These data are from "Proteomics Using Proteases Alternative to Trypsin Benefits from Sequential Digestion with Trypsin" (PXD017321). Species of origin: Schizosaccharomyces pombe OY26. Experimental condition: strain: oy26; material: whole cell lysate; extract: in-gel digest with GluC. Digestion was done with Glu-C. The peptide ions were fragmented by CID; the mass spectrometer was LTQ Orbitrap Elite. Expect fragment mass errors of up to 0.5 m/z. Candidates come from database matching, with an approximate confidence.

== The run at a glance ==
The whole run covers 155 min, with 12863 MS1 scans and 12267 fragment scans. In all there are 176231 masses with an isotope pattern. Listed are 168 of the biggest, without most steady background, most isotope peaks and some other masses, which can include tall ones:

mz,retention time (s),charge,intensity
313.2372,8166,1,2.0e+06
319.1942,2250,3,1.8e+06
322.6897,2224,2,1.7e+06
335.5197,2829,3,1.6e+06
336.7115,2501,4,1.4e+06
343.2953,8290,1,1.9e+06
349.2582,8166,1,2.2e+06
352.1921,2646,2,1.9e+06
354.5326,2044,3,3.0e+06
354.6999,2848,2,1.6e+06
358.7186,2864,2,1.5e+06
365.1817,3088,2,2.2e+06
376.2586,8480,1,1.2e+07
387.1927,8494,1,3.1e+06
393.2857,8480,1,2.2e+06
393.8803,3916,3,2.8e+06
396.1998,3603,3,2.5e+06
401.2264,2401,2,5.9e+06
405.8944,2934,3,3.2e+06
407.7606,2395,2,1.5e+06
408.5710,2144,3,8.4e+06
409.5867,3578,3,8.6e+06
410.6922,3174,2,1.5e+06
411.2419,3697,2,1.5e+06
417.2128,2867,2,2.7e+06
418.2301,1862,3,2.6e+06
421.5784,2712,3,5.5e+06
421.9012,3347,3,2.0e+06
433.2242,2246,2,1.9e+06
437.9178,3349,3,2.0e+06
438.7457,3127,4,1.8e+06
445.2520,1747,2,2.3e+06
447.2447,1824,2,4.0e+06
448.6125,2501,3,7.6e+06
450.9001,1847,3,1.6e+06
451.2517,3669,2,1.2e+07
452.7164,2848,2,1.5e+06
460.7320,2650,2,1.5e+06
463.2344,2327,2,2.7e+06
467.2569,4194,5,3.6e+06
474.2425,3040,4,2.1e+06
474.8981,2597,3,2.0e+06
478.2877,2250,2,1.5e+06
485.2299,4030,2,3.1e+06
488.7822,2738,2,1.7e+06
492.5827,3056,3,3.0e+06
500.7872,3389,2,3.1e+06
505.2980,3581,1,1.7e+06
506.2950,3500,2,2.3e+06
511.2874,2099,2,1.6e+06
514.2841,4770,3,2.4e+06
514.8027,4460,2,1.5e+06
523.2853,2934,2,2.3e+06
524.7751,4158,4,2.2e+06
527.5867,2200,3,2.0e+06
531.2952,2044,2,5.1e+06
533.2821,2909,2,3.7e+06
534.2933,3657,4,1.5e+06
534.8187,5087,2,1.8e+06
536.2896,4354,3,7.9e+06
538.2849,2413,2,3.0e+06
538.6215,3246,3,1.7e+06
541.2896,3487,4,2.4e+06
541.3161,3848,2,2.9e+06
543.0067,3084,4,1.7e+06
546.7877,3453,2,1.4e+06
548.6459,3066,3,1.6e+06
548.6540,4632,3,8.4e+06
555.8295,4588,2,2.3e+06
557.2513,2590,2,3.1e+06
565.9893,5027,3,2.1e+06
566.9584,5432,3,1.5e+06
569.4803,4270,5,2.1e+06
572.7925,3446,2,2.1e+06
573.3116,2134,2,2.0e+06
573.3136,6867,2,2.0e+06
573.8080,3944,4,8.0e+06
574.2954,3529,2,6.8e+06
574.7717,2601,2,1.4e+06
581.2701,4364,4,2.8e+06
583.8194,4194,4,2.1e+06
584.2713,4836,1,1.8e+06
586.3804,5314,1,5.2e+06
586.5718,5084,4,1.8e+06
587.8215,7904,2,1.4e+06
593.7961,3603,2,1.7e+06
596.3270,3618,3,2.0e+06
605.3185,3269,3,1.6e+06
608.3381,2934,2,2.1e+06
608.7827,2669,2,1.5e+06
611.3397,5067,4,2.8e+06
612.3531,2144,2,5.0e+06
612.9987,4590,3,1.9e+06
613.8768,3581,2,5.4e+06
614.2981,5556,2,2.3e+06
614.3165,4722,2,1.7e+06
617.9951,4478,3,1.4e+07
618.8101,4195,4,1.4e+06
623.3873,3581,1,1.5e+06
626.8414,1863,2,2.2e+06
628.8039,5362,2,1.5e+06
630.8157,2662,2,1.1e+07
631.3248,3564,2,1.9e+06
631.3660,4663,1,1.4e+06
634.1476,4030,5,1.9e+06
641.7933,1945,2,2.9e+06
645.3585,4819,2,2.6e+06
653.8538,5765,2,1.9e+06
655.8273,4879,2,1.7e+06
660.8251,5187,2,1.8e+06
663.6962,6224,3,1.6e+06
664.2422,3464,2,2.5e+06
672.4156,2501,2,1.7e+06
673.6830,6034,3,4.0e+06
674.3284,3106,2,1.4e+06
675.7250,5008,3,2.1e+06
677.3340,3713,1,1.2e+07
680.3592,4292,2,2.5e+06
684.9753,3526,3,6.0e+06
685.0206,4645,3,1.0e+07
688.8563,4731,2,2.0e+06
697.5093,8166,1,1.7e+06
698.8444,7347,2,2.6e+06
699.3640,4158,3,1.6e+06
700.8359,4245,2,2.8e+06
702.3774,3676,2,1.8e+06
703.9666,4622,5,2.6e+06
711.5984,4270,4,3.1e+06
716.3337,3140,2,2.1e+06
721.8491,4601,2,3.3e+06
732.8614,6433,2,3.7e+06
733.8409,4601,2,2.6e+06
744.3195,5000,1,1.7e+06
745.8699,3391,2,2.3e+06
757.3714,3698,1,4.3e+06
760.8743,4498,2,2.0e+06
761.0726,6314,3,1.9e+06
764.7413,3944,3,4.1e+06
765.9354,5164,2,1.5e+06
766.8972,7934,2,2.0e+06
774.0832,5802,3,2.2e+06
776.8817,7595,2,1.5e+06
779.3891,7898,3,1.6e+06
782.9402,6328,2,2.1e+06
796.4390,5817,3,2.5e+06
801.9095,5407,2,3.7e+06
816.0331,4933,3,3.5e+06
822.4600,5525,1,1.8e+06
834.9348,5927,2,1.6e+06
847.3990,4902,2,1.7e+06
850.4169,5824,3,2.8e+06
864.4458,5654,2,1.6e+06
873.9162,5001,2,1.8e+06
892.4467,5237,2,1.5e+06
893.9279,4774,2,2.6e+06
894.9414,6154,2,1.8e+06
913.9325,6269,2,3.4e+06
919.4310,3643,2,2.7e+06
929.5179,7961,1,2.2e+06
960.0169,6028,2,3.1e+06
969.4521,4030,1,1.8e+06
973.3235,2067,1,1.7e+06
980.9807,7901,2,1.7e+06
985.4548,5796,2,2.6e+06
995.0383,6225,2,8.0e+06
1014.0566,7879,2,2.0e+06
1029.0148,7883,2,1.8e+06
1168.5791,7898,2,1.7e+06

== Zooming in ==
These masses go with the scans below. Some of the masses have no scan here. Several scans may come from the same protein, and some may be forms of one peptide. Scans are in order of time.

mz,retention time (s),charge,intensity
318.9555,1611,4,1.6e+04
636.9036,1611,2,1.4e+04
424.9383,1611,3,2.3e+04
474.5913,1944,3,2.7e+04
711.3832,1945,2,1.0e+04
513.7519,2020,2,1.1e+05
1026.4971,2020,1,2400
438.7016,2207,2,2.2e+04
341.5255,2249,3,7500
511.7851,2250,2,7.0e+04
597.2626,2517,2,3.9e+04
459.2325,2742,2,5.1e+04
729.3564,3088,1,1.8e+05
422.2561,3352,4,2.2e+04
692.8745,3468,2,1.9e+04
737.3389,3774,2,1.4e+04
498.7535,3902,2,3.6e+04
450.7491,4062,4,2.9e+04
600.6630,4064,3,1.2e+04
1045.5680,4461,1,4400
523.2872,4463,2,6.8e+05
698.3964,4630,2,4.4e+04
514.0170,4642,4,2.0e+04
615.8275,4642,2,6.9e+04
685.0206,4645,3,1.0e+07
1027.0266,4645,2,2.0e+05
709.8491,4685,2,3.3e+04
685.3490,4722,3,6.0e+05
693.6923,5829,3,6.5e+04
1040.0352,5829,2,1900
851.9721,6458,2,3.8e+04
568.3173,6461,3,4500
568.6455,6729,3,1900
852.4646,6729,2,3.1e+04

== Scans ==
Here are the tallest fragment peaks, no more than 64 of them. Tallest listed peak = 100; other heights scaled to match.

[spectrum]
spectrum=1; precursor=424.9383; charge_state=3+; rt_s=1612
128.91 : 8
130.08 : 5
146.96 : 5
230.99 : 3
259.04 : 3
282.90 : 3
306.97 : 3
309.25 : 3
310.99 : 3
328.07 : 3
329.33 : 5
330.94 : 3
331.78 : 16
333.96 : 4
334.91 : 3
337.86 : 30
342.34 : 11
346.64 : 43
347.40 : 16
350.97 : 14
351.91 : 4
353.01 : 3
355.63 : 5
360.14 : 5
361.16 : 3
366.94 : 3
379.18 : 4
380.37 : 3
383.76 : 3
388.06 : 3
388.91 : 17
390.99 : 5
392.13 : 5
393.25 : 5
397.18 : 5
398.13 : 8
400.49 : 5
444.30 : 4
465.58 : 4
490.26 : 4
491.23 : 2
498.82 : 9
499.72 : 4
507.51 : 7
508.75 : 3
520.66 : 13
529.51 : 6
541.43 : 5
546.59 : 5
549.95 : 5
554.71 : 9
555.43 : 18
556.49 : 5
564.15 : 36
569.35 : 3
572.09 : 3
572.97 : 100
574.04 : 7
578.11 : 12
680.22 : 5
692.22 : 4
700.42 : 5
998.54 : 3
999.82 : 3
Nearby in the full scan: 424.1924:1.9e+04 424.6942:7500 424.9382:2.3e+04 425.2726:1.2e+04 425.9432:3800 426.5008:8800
Proposed sequence: KSQTKKQIAIK (almost certain)
Fragment annotation:
| m/z | ion |
|---|---|
| 444.30 | y4 |
| 700.42 | y6 +KQ |
| 350.97 | y6++ |
| 529.51 | y9++ +QTK |
| 572.97 | y10++ +S |
| 507.51 | b9++ |
| 564.15 | b10++ +I |
| 554.71 | b10-H2O++ |
| 342.34 | b6-H2O++ or y6-NH3++ |
| 520.66 | y9-H2O++ or y9-NH3++ |

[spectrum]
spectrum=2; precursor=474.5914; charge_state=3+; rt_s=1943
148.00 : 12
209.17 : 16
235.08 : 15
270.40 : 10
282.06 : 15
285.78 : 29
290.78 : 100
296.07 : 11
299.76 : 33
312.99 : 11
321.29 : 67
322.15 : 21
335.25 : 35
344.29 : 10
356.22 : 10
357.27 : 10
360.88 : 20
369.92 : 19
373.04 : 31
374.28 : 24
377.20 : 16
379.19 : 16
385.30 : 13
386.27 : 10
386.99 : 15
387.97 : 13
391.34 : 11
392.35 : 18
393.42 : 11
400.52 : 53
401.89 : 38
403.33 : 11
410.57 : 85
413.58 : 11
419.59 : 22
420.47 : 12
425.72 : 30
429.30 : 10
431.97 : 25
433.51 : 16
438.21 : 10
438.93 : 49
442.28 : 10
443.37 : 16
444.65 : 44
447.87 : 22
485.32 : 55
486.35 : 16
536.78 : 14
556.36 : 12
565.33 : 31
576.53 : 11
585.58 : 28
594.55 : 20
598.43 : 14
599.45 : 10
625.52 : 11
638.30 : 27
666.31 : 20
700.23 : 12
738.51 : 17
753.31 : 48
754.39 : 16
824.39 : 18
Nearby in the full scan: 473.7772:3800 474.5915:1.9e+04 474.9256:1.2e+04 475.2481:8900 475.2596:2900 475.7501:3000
Proposed sequence: RLSKLASTSKDSE (almost certain)
Fragment annotation:
| m/z | ion |
|---|---|
| 148.00 | y1 +E |
| 235.08 | y2 +S |
| 565.33 | y5 +SKD |
| 666.31 | y6 +T |
| 753.31 | y7 +S |
| 377.20 | y7++ |
| 824.39 | y8 +A |
| 485.32 | b4 |
| 598.43 | b5 +L |
| 299.76 | b5++ |
| 335.25 | b6++ +A |
| 429.30 | b8++ +ST |
| 536.78 | b10++ +SK |
| 594.55 | b11++ +D |
| 425.72 | b12+++ +S |
| 486.35 | b4 isotope |
| 754.39 | y7 isotope |

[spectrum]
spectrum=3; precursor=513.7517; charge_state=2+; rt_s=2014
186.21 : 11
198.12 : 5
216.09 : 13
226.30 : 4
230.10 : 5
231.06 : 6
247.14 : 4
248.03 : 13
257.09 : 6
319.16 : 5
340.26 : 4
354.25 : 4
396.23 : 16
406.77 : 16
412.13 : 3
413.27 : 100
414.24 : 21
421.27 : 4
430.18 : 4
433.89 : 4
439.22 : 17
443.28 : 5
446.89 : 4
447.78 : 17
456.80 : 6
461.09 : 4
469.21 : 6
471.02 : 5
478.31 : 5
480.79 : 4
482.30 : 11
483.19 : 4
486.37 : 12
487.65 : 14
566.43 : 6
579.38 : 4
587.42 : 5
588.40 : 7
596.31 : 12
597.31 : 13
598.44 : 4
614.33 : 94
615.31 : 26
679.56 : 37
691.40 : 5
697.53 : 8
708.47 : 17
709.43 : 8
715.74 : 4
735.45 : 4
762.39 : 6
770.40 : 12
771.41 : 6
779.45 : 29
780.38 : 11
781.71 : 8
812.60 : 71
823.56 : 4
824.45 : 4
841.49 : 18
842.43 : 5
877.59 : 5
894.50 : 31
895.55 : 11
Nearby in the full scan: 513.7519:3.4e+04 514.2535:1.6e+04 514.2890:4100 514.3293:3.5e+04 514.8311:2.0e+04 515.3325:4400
Proposed sequence: ANARPPTADN (almost certain)
Fragment annotation:
| m/z | ion |
|---|---|
| 248.03 | y2 +DN |
| 319.16 | y3 +A |
| 614.33 | y6 +PPT |
| 770.40 | y7 +R |
| 841.49 | y8 +A |
| 421.27 | y8++ |
| 478.31 | y9++ +N |
| 186.21 | b2 +AN |
| 257.09 | b3 +A |
| 413.27 | b4 +R |
| 708.47 | b7 +PPT |
| 779.45 | b8 +A |
| 894.50 | b9 +D |
| 447.78 | b9++ |
| 230.10 | y2-H2O |
| 231.06 | y2-NH3 |
| 596.31 | y6-H2O |
| 597.31 | y6-NH3 |
| 396.23 | b4-NH3 |
| 691.40 | b7-NH3 |
| 762.39 | b8-NH3 |
| 482.30 | a5 |
| 579.38 | a6 |
| 414.24 | b4 isotope |
| 598.44 | y6-NH3 isotope |
| 615.31 | y6 isotope |
| 709.43 | b7 isotope |
| 771.41 | y7 isotope |
| 780.38 | b8 isotope |
| 842.43 | y8 isotope |
| 895.55 | b9 isotope |

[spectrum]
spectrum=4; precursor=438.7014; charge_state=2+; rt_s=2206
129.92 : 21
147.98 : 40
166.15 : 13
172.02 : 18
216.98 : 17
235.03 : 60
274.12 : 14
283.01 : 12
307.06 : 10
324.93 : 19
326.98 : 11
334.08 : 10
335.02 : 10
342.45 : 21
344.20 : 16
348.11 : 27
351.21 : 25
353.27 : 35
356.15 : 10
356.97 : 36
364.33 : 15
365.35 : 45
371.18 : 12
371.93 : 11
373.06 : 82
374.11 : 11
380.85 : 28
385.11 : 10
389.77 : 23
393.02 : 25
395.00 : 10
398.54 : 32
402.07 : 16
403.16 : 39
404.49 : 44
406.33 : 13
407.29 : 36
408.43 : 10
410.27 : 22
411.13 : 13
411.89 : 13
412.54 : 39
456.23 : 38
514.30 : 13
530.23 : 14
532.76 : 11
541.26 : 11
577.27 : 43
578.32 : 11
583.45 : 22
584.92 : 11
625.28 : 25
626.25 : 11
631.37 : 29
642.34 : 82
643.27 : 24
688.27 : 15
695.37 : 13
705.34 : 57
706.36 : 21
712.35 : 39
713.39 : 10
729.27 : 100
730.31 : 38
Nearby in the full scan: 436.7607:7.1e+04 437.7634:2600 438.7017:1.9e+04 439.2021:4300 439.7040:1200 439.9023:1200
Proposed sequence: GNQRWSE (highly likely)
Fragment annotation:
| m/z | ion |
|---|---|
| 147.98 | y1 +E |
| 235.03 | y2 +S |
| 577.27 | y4 +RW |
| 705.34 | y5 +Q |
| 353.27 | y5++ |
| 410.27 | y6++ +N |
| 172.02 | b2 +GN |
| 456.23 | b4 +QR |
| 642.34 | b5 +W |
| 729.27 | b6 +S |
| 365.35 | b6++ |
| 688.27 | y5-NH3 |
| 283.01 | b3-NH3 |
| 625.28 | b5-NH3 |
| 578.32 | y4 isotope |
| 626.25 | b5-NH3 isotope |
| 643.27 | b5 isotope |
| 706.36 | y5 isotope |
| 730.31 | b6 isotope |

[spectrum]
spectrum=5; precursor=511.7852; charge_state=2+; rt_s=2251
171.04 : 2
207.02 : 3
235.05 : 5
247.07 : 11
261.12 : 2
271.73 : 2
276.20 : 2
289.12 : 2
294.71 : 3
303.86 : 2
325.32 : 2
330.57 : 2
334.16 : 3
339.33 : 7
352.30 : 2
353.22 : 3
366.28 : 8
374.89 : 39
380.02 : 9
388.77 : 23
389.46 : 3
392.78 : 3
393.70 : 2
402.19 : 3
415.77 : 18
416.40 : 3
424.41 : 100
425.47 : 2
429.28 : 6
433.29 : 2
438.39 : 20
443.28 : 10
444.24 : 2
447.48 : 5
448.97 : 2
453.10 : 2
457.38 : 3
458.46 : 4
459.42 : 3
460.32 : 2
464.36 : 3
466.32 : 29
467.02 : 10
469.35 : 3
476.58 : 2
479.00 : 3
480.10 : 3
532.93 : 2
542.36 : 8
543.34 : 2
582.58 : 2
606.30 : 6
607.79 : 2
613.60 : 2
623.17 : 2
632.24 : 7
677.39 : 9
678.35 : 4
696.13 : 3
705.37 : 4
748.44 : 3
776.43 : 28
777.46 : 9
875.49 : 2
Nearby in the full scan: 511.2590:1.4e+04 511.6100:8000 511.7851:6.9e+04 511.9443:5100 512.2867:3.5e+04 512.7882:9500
Proposed sequence: RTGKYAVVE (highly likely)
Fragment annotation:
| m/z | ion |
|---|---|
| 247.07 | y2 +VE |
| 443.28 | b4 |
| 606.30 | b5 +Y |
| 677.39 | b6 +A |
| 776.43 | b7 +V |
| 388.77 | b7++ |
| 875.49 | b8 +V |
| 438.39 | b8++ |
| 444.24 | b4 isotope |
| 678.35 | b6 isotope |
| 777.46 | b7 isotope |

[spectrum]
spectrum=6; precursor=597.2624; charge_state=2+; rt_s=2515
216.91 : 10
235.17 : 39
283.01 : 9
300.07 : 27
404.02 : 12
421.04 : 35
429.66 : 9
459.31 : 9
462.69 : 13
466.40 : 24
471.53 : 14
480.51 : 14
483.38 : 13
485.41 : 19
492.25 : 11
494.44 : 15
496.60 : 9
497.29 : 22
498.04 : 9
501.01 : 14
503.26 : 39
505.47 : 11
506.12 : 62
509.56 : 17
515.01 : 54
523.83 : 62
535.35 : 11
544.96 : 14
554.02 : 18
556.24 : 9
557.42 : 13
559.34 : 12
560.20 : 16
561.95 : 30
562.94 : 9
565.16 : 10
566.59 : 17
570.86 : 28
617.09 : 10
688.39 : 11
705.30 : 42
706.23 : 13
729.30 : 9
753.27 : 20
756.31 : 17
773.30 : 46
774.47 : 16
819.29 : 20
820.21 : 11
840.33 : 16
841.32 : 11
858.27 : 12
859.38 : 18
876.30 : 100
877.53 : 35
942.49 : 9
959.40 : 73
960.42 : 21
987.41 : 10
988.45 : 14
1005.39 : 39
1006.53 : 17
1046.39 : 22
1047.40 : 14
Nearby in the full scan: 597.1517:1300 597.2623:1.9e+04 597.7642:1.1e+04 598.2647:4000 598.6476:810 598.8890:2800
Compared with scan 4, the neutral mass is about 317.12 Da heavier. Shared peaks include that scan's y2 and y5. Moved by the same mass, divided by the ion's charge: that scan's b4 to 773.30 (b7 here), b5 to 959.40 (b8 here), b6 to 1046.39 (b9 here), b6++ to 523.83 (b9++ here).
Proposed sequence: STEGNQRWSE (almost certain)
Fragment annotation:
| m/z | ion |
|---|---|
| 235.17 | y2 +SE |
| 421.04 | y3 +W |
| 705.30 | y5 +QR |
| 819.29 | y6 +N |
| 876.30 | y7 +G |
| 1005.39 | y8 +E |
| 503.26 | y8++ |
| 773.30 | b7 |
| 959.40 | b8 +W |
| 1046.39 | b9 +S |
| 523.83 | b9++ |
| 560.20 | y4-NH3 |
| 987.41 | y8-H2O |
| 300.07 | b3-H2O |
| 756.31 | b7-NH3 |
| 706.23 | y5 isotope |
| 774.47 | b7 isotope |
| 820.21 | y6 isotope |
| 960.42 | b8 isotope |
| 1006.53 | y8 isotope |
| 1047.40 | b9 isotope |

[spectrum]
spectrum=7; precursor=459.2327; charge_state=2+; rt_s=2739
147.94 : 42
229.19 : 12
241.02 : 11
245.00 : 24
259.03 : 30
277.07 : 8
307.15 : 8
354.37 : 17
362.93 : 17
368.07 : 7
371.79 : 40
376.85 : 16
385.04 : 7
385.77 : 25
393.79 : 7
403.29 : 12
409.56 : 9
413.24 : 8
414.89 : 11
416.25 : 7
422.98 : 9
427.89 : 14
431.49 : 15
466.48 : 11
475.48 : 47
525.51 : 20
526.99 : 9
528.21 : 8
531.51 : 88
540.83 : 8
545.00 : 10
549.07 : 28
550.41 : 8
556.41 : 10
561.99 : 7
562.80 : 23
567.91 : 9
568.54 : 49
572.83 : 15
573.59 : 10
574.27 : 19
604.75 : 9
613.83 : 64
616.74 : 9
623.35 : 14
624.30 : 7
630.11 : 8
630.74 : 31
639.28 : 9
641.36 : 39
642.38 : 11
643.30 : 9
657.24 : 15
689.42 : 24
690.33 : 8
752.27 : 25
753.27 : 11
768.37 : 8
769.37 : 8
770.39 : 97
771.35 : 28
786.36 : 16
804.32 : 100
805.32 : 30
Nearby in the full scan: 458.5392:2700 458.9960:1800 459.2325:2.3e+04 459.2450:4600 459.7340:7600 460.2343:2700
Proposed sequence: no confident match

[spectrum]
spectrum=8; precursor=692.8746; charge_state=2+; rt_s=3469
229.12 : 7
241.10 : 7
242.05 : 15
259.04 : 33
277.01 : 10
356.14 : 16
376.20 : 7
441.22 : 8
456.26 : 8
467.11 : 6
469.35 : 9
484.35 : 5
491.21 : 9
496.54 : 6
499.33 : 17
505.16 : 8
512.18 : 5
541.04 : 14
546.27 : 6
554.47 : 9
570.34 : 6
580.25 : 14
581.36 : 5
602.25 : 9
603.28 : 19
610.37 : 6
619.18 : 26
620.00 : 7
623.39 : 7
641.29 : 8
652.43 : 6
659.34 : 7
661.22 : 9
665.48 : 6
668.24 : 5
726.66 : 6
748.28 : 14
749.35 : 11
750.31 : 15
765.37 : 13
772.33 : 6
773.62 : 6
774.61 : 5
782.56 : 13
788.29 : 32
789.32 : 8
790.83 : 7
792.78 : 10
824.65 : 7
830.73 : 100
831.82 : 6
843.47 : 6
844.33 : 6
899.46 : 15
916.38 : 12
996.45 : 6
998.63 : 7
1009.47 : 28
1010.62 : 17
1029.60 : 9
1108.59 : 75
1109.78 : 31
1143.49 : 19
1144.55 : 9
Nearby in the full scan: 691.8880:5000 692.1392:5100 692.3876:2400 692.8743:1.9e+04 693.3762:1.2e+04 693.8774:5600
Proposed sequence: LQNLQGQKVVEE (almost certain)
Fragment annotation:
| m/z | ion |
|---|---|
| 277.01 | y2 +EE |
| 376.20 | y3 +V |
| 603.28 | y5 +KV |
| 788.29 | y7 +GQ |
| 916.38 | y8 +Q |
| 1029.60 | y9 +L |
| 1143.49 | y10 +N |
| 242.05 | b2 +LQ |
| 356.14 | b3 +N |
| 1009.47 | b9 |
| 1108.59 | b10 +V |
| 259.04 | y2-H2O |
| 899.46 | y8-NH3 |
| 580.25 | b5-NH3 |
| 765.37 | b7-NH3 |
| 441.22 | a4 |
| 581.36 | b5-NH3 isotope |
| 789.32 | y7 isotope |
| 1010.62 | b9 isotope |
| 1109.78 | b10 isotope |
| 1144.55 | y10 isotope |

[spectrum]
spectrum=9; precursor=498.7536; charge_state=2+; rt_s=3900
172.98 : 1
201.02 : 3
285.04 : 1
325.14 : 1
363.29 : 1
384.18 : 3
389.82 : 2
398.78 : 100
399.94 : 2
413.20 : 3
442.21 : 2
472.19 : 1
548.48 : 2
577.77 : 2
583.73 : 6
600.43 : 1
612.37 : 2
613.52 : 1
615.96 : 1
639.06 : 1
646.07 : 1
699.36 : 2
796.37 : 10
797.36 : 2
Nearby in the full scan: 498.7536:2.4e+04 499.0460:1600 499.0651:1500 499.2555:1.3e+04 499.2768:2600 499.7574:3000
Proposed sequence: LSPSIDVHE (almost certain)
Fragment annotation:
| m/z | ion |
|---|---|
| 384.18 | y3 +VHE |
| 796.37 | y7 |
| 398.78 | y7++ |
| 442.21 | y8++ +S |
| 201.02 | b2 +LS |
| 389.82 | y7-H2O++ |
| 797.36 | y7 isotope |

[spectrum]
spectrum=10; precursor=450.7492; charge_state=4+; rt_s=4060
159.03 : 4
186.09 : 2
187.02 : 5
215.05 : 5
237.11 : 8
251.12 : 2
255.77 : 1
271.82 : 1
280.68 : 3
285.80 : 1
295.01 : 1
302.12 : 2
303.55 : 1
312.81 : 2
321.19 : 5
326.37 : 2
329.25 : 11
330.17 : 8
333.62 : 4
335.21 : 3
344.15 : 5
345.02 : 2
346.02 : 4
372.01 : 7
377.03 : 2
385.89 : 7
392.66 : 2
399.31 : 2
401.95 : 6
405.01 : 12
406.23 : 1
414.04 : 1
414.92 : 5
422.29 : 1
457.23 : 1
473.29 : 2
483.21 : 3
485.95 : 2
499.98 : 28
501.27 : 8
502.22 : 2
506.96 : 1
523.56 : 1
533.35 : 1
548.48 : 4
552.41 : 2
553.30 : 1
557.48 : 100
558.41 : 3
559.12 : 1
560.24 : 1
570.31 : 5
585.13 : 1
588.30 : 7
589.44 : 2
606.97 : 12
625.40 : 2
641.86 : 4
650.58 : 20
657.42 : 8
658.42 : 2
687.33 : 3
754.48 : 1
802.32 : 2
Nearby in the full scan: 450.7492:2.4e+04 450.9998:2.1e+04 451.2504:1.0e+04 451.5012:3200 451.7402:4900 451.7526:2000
Proposed sequence: GKDTVSVDVELPGVKKE (almost certain)
Fragment annotation:
| m/z | ion |
|---|---|
| 280.68 | y5++ |
| 657.42 | y6 +P |
| 329.25 | y6++ |
| 385.89 | y7++ +L |
| 499.98 | y9++ +VE |
| 557.48 | y10++ +D |
| 606.97 | y11++ +V |
| 405.01 | y11+++ |
| 650.58 | y12++ +S |
| 501.27 | b5 |
| 251.12 | b5++ |
| 588.30 | b6 +S |
| 687.33 | b7 +V |
| 483.21 | b5-H2O |
| 570.31 | b6-H2O |
| 502.22 | b5 isotope |
| 589.44 | b6 isotope |
| 658.42 | y6 isotope |

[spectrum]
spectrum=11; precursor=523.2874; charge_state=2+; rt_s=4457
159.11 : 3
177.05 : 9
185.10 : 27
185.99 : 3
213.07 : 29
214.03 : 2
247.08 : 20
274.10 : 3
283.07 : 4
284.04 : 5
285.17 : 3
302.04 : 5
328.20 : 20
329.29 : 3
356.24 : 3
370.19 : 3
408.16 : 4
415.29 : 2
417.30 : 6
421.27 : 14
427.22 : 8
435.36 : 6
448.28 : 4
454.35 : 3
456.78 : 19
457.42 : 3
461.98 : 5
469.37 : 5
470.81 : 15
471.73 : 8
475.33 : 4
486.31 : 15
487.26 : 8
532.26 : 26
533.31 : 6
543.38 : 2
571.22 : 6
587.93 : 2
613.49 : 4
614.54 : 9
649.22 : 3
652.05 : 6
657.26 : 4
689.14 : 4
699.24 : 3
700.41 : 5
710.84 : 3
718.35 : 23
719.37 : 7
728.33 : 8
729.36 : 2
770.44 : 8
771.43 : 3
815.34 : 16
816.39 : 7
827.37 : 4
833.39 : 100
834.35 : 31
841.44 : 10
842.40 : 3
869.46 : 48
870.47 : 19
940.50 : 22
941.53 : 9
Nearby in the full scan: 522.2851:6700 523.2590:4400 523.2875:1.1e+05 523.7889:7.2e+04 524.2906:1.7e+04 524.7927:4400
Proposed sequence: LVDWGKAVAS (almost certain)
Fragment annotation:
| m/z | ion |
|---|---|
| 177.05 | y2 +AS |
| 475.33 | y5 +KAV |
| 532.26 | y6 +G |
| 718.35 | y7 +W |
| 833.39 | y8 +D |
| 213.07 | b2 +LV |
| 328.20 | b3 +D |
| 571.22 | b5 +WG |
| 770.44 | b7 +KA |
| 869.46 | b8 +V |
| 940.50 | b9 +A |
| 470.81 | b9++ |
| 700.41 | y7-H2O |
| 815.34 | y8-H2O |
| 185.10 | a2 |
| 486.31 | a4 |
| 841.44 | a8 |
| 533.31 | y6 isotope |
| 719.37 | y7 isotope |
| 771.43 | b7 isotope |
| 834.35 | y8 isotope |
| 870.47 | b8 isotope |
| 941.53 | b9 isotope |

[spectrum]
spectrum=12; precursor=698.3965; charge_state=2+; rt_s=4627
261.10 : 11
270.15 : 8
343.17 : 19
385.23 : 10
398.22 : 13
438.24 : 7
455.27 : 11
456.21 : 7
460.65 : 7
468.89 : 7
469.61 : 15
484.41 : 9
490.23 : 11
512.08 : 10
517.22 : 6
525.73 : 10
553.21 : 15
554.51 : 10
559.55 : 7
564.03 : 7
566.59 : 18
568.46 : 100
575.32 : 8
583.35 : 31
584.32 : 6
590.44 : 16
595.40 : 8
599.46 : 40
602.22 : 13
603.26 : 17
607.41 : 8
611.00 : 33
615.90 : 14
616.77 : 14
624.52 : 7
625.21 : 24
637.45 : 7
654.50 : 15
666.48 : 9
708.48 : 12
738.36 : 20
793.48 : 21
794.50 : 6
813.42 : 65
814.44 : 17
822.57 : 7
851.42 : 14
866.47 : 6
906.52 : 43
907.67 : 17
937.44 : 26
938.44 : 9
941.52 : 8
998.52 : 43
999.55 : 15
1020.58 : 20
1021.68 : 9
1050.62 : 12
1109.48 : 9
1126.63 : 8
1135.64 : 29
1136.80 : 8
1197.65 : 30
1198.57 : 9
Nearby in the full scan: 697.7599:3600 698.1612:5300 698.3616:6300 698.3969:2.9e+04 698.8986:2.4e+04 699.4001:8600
Proposed sequence: VVAQGKPLLNDLE (almost certain)
Fragment annotation:
| m/z | ion |
|---|---|
| 261.10 | y2 +LE |
| 490.23 | y4 +ND |
| 603.26 | y5 +L |
| 813.42 | y7 +PL |
| 941.52 | y8 +K |
| 998.52 | y9 +G |
| 1126.63 | y10 +Q |
| 564.03 | y10++ |
| 1197.65 | y11 +A |
| 599.46 | y11++ |
| 270.15 | b3 +VVA |
| 398.22 | b4 +Q |
| 455.27 | b5 +G |
| 583.35 | b6 +K |
| 793.48 | b8 +PL |
| 906.52 | b9 +L |
| 1020.58 | b10 +N |
| 1135.64 | b11 +D |
| 568.46 | b11++ |
| 438.24 | b5-NH3 |
| 584.32 | b6 isotope |
| 794.50 | b8 isotope |
| 814.44 | y7 isotope |
| 907.67 | b9 isotope |
| 999.55 | y9 isotope |
| 1021.68 | b10 isotope |
| 1136.80 | b11 isotope |
| 1198.57 | y11 isotope |

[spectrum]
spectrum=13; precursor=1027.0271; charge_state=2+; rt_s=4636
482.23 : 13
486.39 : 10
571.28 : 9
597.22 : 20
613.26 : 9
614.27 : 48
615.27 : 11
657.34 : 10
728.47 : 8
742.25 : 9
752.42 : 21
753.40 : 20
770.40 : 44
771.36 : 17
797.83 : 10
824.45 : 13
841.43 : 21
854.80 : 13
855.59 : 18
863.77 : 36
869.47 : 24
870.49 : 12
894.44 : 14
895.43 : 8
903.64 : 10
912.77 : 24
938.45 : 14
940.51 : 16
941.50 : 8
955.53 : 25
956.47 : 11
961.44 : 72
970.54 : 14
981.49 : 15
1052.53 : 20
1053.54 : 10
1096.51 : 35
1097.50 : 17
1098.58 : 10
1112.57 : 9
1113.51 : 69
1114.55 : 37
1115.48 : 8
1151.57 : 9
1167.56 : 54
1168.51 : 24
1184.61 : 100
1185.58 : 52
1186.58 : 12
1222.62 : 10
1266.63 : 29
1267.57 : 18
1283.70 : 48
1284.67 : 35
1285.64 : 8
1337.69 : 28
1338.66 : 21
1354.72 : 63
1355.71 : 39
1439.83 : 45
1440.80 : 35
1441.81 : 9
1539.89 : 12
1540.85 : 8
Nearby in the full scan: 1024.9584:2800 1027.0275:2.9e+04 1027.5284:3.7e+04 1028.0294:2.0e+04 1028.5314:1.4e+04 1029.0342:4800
Against scan 11, the neutral mass is about 1007.48 Da heavier. Shared peaks include that scan's b5, b8 and b9. Moved by the same mass: scan 11's y2 to 1184.61 (y12 here), y6 to 1539.89 (y16 here).
Proposed sequence: LVDWGKAVASANARPPTADN (almost certain)
Fragment annotation:
| m/z | ion |
|---|---|
| 614.27 | y6 |
| 841.43 | y8 +AR |
| 955.53 | y9 +N |
| 1113.51 | y11 +SA |
| 1184.61 | y12 +A |
| 1283.70 | y13 +V |
| 1354.72 | y14 +A |
| 1539.89 | y16 +GK |
| 863.77 | y17++ +W |
| 970.54 | y19++ +VD |
| 571.28 | b5 |
| 869.47 | b8 +KAV |
| 940.51 | b9 +A |
| 1439.83 | b14 |
| 903.64 | b18++ |
| 824.45 | y8-NH3 |
| 938.45 | y9-NH3 |
| 1096.51 | y11-NH3 |
| 1167.56 | y12-NH3 |
| 1337.69 | y14-NH3 |
| 486.39 | a4 |
| 752.42 | b7-H2O or y7-H2O |
| 770.40 | y7 or b7 |
| 1266.63 | b13-NH3 or y13-NH3 |
| 615.27 | y6 isotope |
| 870.49 | b8 isotope |
| 941.50 | b9 isotope |
| 956.47 | y9 isotope |
| 1097.50 | y11-NH3 isotope |
| 1114.55 | y11 isotope |
| 1168.51 | y12-NH3 isotope |
| 1185.58 | y12 isotope |
| 1284.67 | y13 isotope |
| 1338.66 | y14-NH3 isotope |
| 1355.71 | y14 isotope |
| 1440.80 | b14 isotope |
| 1540.85 | y16 isotope |

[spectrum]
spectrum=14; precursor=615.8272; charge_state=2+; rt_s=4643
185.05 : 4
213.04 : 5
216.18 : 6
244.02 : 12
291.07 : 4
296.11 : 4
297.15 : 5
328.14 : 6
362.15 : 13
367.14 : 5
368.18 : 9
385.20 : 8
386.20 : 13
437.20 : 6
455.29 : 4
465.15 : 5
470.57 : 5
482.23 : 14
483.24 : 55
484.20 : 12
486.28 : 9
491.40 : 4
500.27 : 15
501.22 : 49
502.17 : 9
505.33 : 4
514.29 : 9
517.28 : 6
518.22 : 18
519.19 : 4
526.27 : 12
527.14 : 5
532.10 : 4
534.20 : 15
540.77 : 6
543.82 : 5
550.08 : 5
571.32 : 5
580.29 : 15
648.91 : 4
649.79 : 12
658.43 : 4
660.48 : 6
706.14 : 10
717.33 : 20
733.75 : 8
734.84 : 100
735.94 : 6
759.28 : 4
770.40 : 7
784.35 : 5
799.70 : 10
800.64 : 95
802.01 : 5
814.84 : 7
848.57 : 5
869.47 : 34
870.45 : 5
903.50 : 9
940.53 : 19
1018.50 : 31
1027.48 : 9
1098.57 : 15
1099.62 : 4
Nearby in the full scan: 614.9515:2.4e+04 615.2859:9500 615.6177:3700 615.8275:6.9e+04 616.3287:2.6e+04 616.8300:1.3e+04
Against scan 11, this peptide measures about 185.08 Da heavier. Recurring here: that scan's b2, b3, b5, b7, b8 and b9. Moved by the same mass: scan 11's y2 to 362.15 (y4 here), y5 to 660.48 (y7 here), y6 to 717.33 (y8 here), y7 to 903.50 (y9 here), y8 to 1018.50 (y10 here).
Proposed sequence: LVDWGKAVASAN (almost certain)
Fragment annotation:
| m/z | ion |
|---|---|
| 291.07 | y3 +SAN |
| 362.15 | y4 +A |
| 660.48 | y7 +KAV |
| 717.33 | y8 +G |
| 903.50 | y9 +W |
| 1018.50 | y10 +D |
| 213.04 | b2 +LV |
| 328.14 | b3 +D |
| 514.29 | b4 +W |
| 571.32 | b5 +G |
| 770.40 | b7 +KA |
| 869.47 | b8 +V |
| 940.53 | b9 +A |
| 1027.48 | b10 +S |
| 1098.57 | b11 +A |
| 486.28 | a4 |
| 870.45 | b8 isotope |

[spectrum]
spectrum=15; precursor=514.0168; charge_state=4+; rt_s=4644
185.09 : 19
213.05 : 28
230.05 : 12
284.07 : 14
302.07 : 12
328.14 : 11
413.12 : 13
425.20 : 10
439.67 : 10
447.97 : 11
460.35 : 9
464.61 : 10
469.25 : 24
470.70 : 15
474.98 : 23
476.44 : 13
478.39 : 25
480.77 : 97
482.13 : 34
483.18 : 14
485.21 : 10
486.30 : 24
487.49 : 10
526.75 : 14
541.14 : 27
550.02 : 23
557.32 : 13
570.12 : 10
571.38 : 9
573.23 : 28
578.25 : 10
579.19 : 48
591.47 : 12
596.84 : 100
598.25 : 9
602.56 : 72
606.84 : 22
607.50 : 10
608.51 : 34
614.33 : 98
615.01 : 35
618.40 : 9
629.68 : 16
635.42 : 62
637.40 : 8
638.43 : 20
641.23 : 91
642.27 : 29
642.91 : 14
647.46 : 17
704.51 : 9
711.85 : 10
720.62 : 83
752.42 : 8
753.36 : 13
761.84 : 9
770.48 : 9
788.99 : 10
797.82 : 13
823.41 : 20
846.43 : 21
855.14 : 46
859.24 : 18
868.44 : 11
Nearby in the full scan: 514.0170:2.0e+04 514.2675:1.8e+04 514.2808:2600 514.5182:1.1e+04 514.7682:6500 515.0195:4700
Compared with scan 14, the neutral mass is about 822.40 Da heavier. The two peak together, so the shorter may have broken off the longer in the ion source. The peaks in common include that scan's b2, b3 and b5.
Proposed sequence: LVDWGKAVASANARPPTADN (almost certain)
Fragment annotation:
| m/z | ion |
|---|---|
| 614.33 | y6 |
| 478.39 | y9++ +NAR |
| 557.32 | y11++ +SA |
| 213.05 | b2 +LV |
| 328.14 | b3 +D |
| 571.38 | b5 +WG |
| 550.02 | b11++ |
| 606.84 | b12++ +N |
| 720.62 | b14++ +AR |
| 480.77 | b14+++ |
| 579.19 | b17+++ +PPT |
| 641.23 | b19+++ +AD |
| 230.05 | y2-H2O |
| 823.41 | y8-H2O |
| 185.09 | a2 |
| 752.42 | b7-H2O or y7-H2O |
| 753.36 | b7-NH3 or y7-NH3 |

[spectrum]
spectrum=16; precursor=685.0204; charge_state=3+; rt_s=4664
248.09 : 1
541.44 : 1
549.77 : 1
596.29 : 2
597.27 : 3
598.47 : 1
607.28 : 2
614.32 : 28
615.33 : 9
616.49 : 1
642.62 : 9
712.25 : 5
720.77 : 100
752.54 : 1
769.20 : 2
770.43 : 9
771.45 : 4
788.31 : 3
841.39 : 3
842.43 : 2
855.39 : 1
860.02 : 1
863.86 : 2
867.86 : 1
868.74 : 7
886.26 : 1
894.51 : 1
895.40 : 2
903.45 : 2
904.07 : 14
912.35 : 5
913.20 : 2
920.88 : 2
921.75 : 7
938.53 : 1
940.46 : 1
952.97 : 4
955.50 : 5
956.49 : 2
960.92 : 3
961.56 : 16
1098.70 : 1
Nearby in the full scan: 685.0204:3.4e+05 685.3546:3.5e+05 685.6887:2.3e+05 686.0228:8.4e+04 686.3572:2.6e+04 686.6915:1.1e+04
The same neutral mass as scan 13, at another charge and at about the same time. Shared peaks include scan 13's b18++, y6, y8 and y9.
Proposed sequence: LVDWGKAVASANARPPTADN (almost certain)
Fragment annotation:
| m/z | ion |
|---|---|
| 614.32 | y6 |
| 841.39 | y8 +AR |
| 955.50 | y9 +N |
| 720.77 | b14++ |
| 903.45 | b18++ |
| 960.92 | b19++ +D |
| 596.29 | y6-H2O |
| 597.27 | y6-NH3 |
| 642.62 | b13++ or y13++ |
| 770.43 | y7 or b7 |
| 598.47 | y6-NH3 isotope |
| 615.33 | y6 isotope |
| 842.43 | y8 isotope |
| 956.49 | y9 isotope |

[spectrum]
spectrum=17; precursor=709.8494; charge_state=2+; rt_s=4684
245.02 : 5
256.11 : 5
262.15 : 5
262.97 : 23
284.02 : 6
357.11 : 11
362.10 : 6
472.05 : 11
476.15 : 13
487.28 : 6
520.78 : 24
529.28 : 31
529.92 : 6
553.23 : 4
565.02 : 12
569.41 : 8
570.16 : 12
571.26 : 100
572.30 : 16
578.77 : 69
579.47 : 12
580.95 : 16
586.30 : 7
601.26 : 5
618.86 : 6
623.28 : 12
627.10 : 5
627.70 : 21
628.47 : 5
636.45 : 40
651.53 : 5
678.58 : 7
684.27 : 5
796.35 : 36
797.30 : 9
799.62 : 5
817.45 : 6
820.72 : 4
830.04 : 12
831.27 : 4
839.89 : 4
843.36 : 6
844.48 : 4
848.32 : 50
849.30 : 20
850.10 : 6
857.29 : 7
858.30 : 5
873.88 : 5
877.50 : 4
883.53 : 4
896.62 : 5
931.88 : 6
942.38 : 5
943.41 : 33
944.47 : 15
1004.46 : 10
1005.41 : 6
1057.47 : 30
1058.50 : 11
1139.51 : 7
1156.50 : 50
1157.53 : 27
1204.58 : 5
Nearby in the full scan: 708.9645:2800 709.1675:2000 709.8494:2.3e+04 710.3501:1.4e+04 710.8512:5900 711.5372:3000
Proposed sequence: VDSLRPQFNVDE (almost certain)
Fragment annotation:
| m/z | ion |
|---|---|
| 262.97 | y2 +DE |
| 362.10 | y3 +V |
| 476.15 | y4 +N |
| 623.28 | y5 +F |
| 848.32 | y7 +PQ |
| 1004.46 | y8 +R |
| 1204.58 | y10 +SL |
| 571.26 | b5 |
| 796.35 | b7 +PQ |
| 943.41 | b8 +F |
| 1057.47 | b9 +N |
| 529.28 | b9++ |
| 1156.50 | b10 +V |
| 578.77 | b10++ |
| 636.45 | b11++ +D |
| 245.02 | y2-H2O |
| 284.02 | b3-H2O |
| 553.23 | b5-H2O |
| 1139.51 | b10-NH3 |
| 572.30 | b5 isotope |
| 797.30 | b7 isotope |
| 849.30 | y7 isotope |
| 944.47 | b8 isotope |
| 1005.41 | y8 isotope |
| 1058.50 | b9 isotope |
| 1157.53 | b10 isotope |

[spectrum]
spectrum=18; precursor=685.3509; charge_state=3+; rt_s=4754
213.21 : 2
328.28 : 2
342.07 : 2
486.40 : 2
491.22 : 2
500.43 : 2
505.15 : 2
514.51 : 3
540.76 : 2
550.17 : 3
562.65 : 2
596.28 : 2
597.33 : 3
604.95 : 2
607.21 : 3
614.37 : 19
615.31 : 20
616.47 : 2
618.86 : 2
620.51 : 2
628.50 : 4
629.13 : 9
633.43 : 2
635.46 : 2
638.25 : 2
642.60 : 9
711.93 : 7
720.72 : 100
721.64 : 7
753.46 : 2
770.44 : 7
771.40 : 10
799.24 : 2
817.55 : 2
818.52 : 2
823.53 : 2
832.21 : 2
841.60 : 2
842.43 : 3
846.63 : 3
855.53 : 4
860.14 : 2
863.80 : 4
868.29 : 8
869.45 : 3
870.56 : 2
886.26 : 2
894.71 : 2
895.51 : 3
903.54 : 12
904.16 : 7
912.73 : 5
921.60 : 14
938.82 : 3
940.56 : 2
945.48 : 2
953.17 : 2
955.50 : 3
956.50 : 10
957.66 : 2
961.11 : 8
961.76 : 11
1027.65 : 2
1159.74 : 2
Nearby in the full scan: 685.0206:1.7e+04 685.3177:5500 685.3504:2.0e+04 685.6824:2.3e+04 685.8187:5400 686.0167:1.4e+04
Relative to scan 16, the neutral mass is about 0.99 Da heavier. Shared peaks include that scan's b14++, b18++ and b19++.
Proposed sequence: LVDWGKAVASANARPPTADN(deam) (more likely than not); else LVDWGKAVASAN(deam)ARPPTADN (less likely)
These differ only in where the modification sits.
Fragment annotation under the best match:
| m/z | ion |
|---|---|
| 615.31 | y6 |
| 771.40 | y7 +R |
| 842.43 | y8 +A |
| 956.50 | y9 +N |
| 921.60 | y18++ |
| 770.44 | b7 |
| 940.56 | b9 +VA |
| 642.60 | b13++ |
| 720.72 | b14++ +R |
| 868.29 | b17++ +PPT |
| 903.54 | b18++ +A |
| 961.11 | b19++ +D |
| 597.33 | y6-H2O |
| 616.47 | y6 isotope |
| 957.66 | y9 isotope |

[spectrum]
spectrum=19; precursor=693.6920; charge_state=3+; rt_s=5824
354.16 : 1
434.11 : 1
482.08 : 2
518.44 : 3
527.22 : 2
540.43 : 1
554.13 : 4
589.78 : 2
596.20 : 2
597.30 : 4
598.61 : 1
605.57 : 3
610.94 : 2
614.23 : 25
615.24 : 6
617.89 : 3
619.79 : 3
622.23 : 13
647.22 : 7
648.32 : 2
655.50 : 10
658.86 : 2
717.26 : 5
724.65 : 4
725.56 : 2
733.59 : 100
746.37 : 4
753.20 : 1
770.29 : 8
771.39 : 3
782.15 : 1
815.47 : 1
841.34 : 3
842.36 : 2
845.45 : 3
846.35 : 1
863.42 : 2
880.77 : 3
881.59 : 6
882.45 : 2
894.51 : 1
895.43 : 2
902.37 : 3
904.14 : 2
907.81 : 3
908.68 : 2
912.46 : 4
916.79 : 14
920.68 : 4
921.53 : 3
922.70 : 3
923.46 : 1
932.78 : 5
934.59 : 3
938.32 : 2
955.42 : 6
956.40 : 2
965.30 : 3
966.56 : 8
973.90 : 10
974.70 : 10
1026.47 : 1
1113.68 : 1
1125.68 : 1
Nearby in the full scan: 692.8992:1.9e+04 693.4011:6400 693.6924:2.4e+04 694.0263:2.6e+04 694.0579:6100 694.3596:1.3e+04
Against scan 13, the neutral mass is about 26.01 Da heavier. Recurring here: that scan's y6, y8 and y9. Moved by the same mass, divided by the ion's charge: that scan's b5 to 597.30, b9 to 966.56, b18++ to 916.79.
Proposed sequence: (+26)-LVDWGKAVASANARPPTADN (highly likely)
Fragment annotation:
| m/z | ion |
|---|---|
| 614.23 | y6 |
| 841.34 | y8 +AR |
| 955.42 | y9 +N |
| 1026.47 | y10 +A |
| 597.30 | b5 |
| 966.56 | b9 |
| 619.79 | b12++ +SAN |
| 655.50 | b13++ +A |
| 733.59 | b14++ +R |
| 916.79 | b18++ |
| 973.90 | b19++ +D |
| 770.29 | y7 or y16++ |
| 615.24 | y6 isotope |
| 842.36 | y8 isotope |
| 956.40 | y9 isotope |

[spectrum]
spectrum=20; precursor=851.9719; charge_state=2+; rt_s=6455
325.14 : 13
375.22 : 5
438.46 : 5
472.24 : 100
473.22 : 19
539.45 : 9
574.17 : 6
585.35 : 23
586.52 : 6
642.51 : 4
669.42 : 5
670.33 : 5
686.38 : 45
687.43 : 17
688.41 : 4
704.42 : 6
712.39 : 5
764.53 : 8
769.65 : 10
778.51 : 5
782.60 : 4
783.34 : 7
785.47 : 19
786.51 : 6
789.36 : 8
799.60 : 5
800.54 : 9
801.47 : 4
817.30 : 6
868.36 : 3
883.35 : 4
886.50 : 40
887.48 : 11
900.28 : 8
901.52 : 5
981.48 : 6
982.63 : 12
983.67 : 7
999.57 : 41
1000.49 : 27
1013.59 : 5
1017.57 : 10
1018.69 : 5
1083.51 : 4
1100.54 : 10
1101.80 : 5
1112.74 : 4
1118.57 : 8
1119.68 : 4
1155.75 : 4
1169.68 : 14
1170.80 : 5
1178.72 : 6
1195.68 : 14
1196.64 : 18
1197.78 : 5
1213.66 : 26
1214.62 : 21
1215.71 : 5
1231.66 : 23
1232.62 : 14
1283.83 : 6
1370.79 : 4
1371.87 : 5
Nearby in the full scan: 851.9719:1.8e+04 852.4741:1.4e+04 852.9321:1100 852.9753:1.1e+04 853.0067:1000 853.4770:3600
Proposed sequence: ANFSNGLLTVTLPKVE (almost certain)
Fragment annotation:
| m/z | ion |
|---|---|
| 375.22 | y3 +KVE |
| 472.24 | y4 +P |
| 585.35 | y5 +L |
| 686.38 | y6 +T |
| 785.47 | y7 +V |
| 886.50 | y8 +T |
| 999.57 | y9 +L |
| 1112.74 | y10 +L |
| 1169.68 | y11 +G |
| 1283.83 | y12 +N |
| 642.51 | y12++ |
| 1370.79 | y13 +S |
| 704.42 | b7 |
| 817.30 | b8 +L |
| 1017.57 | b10 +TV |
| 1118.57 | b11 +T |
| 1231.66 | b12 +L |
| 669.42 | y6-NH3 |
| 981.48 | y9-H2O |
| 982.63 | y9-NH3 |
| 574.17 | b6-NH3 |
| 1100.54 | b11-H2O |
| 1213.66 | b12-H2O |
| 789.36 | a8 |
| 473.22 | y4 isotope |
| 586.52 | y5 isotope |
| 687.43 | y6 isotope |
| 786.51 | y7 isotope |
| 887.48 | y8 isotope |
| 983.67 | y9-NH3 isotope |
| 1018.69 | b10 isotope |
| 1119.68 | b11 isotope |
| 1170.80 | y11 isotope |
| 1232.62 | b12 isotope |

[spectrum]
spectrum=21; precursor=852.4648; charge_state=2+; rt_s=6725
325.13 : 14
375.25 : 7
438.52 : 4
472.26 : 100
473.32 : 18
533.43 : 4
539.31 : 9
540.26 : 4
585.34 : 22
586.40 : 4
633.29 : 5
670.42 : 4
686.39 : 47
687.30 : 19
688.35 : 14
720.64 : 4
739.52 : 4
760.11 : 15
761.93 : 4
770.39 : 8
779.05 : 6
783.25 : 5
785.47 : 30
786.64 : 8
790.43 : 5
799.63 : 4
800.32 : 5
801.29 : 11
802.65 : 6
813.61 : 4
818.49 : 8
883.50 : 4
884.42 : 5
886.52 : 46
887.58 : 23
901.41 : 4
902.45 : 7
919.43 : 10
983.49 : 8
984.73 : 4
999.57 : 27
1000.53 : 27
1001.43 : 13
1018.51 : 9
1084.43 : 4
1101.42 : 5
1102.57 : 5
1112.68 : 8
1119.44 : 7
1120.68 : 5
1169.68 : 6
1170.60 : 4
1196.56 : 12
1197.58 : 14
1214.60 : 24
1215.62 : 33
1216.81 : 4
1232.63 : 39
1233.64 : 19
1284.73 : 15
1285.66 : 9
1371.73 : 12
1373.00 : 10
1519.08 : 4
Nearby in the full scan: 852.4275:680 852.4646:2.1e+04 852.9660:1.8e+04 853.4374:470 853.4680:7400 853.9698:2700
Compared with scan 20, the neutral mass is about 0.99 Da heavier. The peaks in common include that scan's y4, y5, y6, y7, y8, y9, y10 and y11.
Proposed sequence: ANFSN(deam)GLLTVTLPKVE (almost certain)
Fragment annotation:
| m/z | ion |
|---|---|
| 375.25 | y3 +KVE |
| 472.26 | y4 +P |
| 585.34 | y5 +L |
| 686.39 | y6 +T |
| 785.47 | y7 +V |
| 886.52 | y8 +T |
| 999.57 | y9 +L |
| 1112.68 | y10 +L |
| 1169.68 | y11 +G |
| 1284.73 | y12 +N(deam) |
| 1371.73 | y13 +S |
| 760.11 | y14++ +F |
| 818.49 | b8 |
| 919.43 | b9 +T |
| 1018.51 | b10 +V |
| 1119.44 | b11 +T |
| 1232.63 | b12 +L |
| 800.32 | b8-H2O |
| 801.29 | b8-NH3 |
| 901.41 | b9-H2O |
| 902.45 | b9-NH3 |
| 1101.42 | b11-H2O |
| 1102.57 | b11-NH3 |
| 1214.60 | b12-H2O |
| 1215.62 | b12-NH3 |
| 790.43 | a8 |
| 473.32 | y4 isotope |
| 586.40 | y5 isotope |
| 786.64 | y7 isotope |
| 887.58 | y8 isotope |
| 1170.60 | y11 isotope |
| 1216.81 | b12-NH3 isotope |
| 1233.64 | b12 isotope |
| 1285.66 | y12 isotope |

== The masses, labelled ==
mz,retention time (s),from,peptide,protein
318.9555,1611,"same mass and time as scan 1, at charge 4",KSQTKKQIAIK,hsp16
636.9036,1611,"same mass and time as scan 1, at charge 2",KSQTKKQIAIK,hsp16
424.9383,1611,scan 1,KSQTKKQIAIK,hsp16
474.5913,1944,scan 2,RLSKLASTSKDSE,SPAC806.04c
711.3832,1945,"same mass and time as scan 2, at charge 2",RLSKLASTSKDSE,SPAC806.04c
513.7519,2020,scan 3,ANARPPTADN,pdc101
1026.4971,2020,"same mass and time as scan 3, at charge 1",ANARPPTADN,pdc101
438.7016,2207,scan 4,GNQRWSE,hsp16
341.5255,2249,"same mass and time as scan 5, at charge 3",RTGKYAVVE,SPAC806.04c (or a close relative)
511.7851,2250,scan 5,RTGKYAVVE,SPAC806.04c (or a close relative)
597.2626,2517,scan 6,STEGNQRWSE,hsp16
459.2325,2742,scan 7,unknown,-
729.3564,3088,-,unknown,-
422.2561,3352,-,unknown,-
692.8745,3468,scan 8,LQNLQGQKVVEE,SPAC806.04c
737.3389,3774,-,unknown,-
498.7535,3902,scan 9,LSPSIDVHE,hsp16
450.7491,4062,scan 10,GKDTVSVDVELPGVKKE,hsp16
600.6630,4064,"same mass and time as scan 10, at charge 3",GKDTVSVDVELPGVKKE,hsp16
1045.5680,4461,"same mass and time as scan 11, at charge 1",LVDWGKAVAS,pdc101
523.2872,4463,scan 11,LVDWGKAVAS,pdc101
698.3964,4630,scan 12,VVAQGKPLLNDLE,SPAC806.04c
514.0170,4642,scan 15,LVDWGKAVASANARPPTADN,pdc101
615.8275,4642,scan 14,LVDWGKAVASAN,pdc101
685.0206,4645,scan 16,LVDWGKAVASANARPPTADN,pdc101
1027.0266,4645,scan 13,LVDWGKAVASANARPPTADN,pdc101
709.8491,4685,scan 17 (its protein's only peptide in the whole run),VDSLRPQFNVDE,doa10 (rests on one peptide)
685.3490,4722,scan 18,LVDWGKAVASANARPPTADN(deam) (site uncertain),pdc101
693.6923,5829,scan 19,(+26)-LVDWGKAVASANARPPTADN,pdc101
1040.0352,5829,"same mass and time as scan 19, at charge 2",(+26)-LVDWGKAVASANARPPTADN,pdc101
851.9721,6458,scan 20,ANFSNGLLTVTLPKVE,hsp16
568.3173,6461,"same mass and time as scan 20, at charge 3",ANFSNGLLTVTLPKVE,hsp16
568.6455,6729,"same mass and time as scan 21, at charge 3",ANFSN(deam)GLLTVTLPKVE,hsp16
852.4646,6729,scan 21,ANFSN(deam)GLLTVTLPKVE,hsp16

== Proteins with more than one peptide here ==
- Scans 1, 4, 6, 9, 10, 20 and 21: 6 peptides of Heat shock protein 16 (hsp16, O14368). These scans cover residues 35-60, 85-94 and 117-143 of its 143 residues.
- Scans 2, 5, 8 and 12: 4 peptides of Damage-control phosphatase SPAC806.04c (SPAC806.04c, Q9UT55). These scans cover residues 42-67, 207-218 and 425-433 of its 438 residues. 1 of the peptides could also come from a close relative.
- Scans 3, 11, 13, 14, 15, 16, 18 and 19: 4 peptides of Probable pyruvate decarboxylase Pdc101 (pdc101, Q92345). These scans cover residues 550-569 of its 569 residues.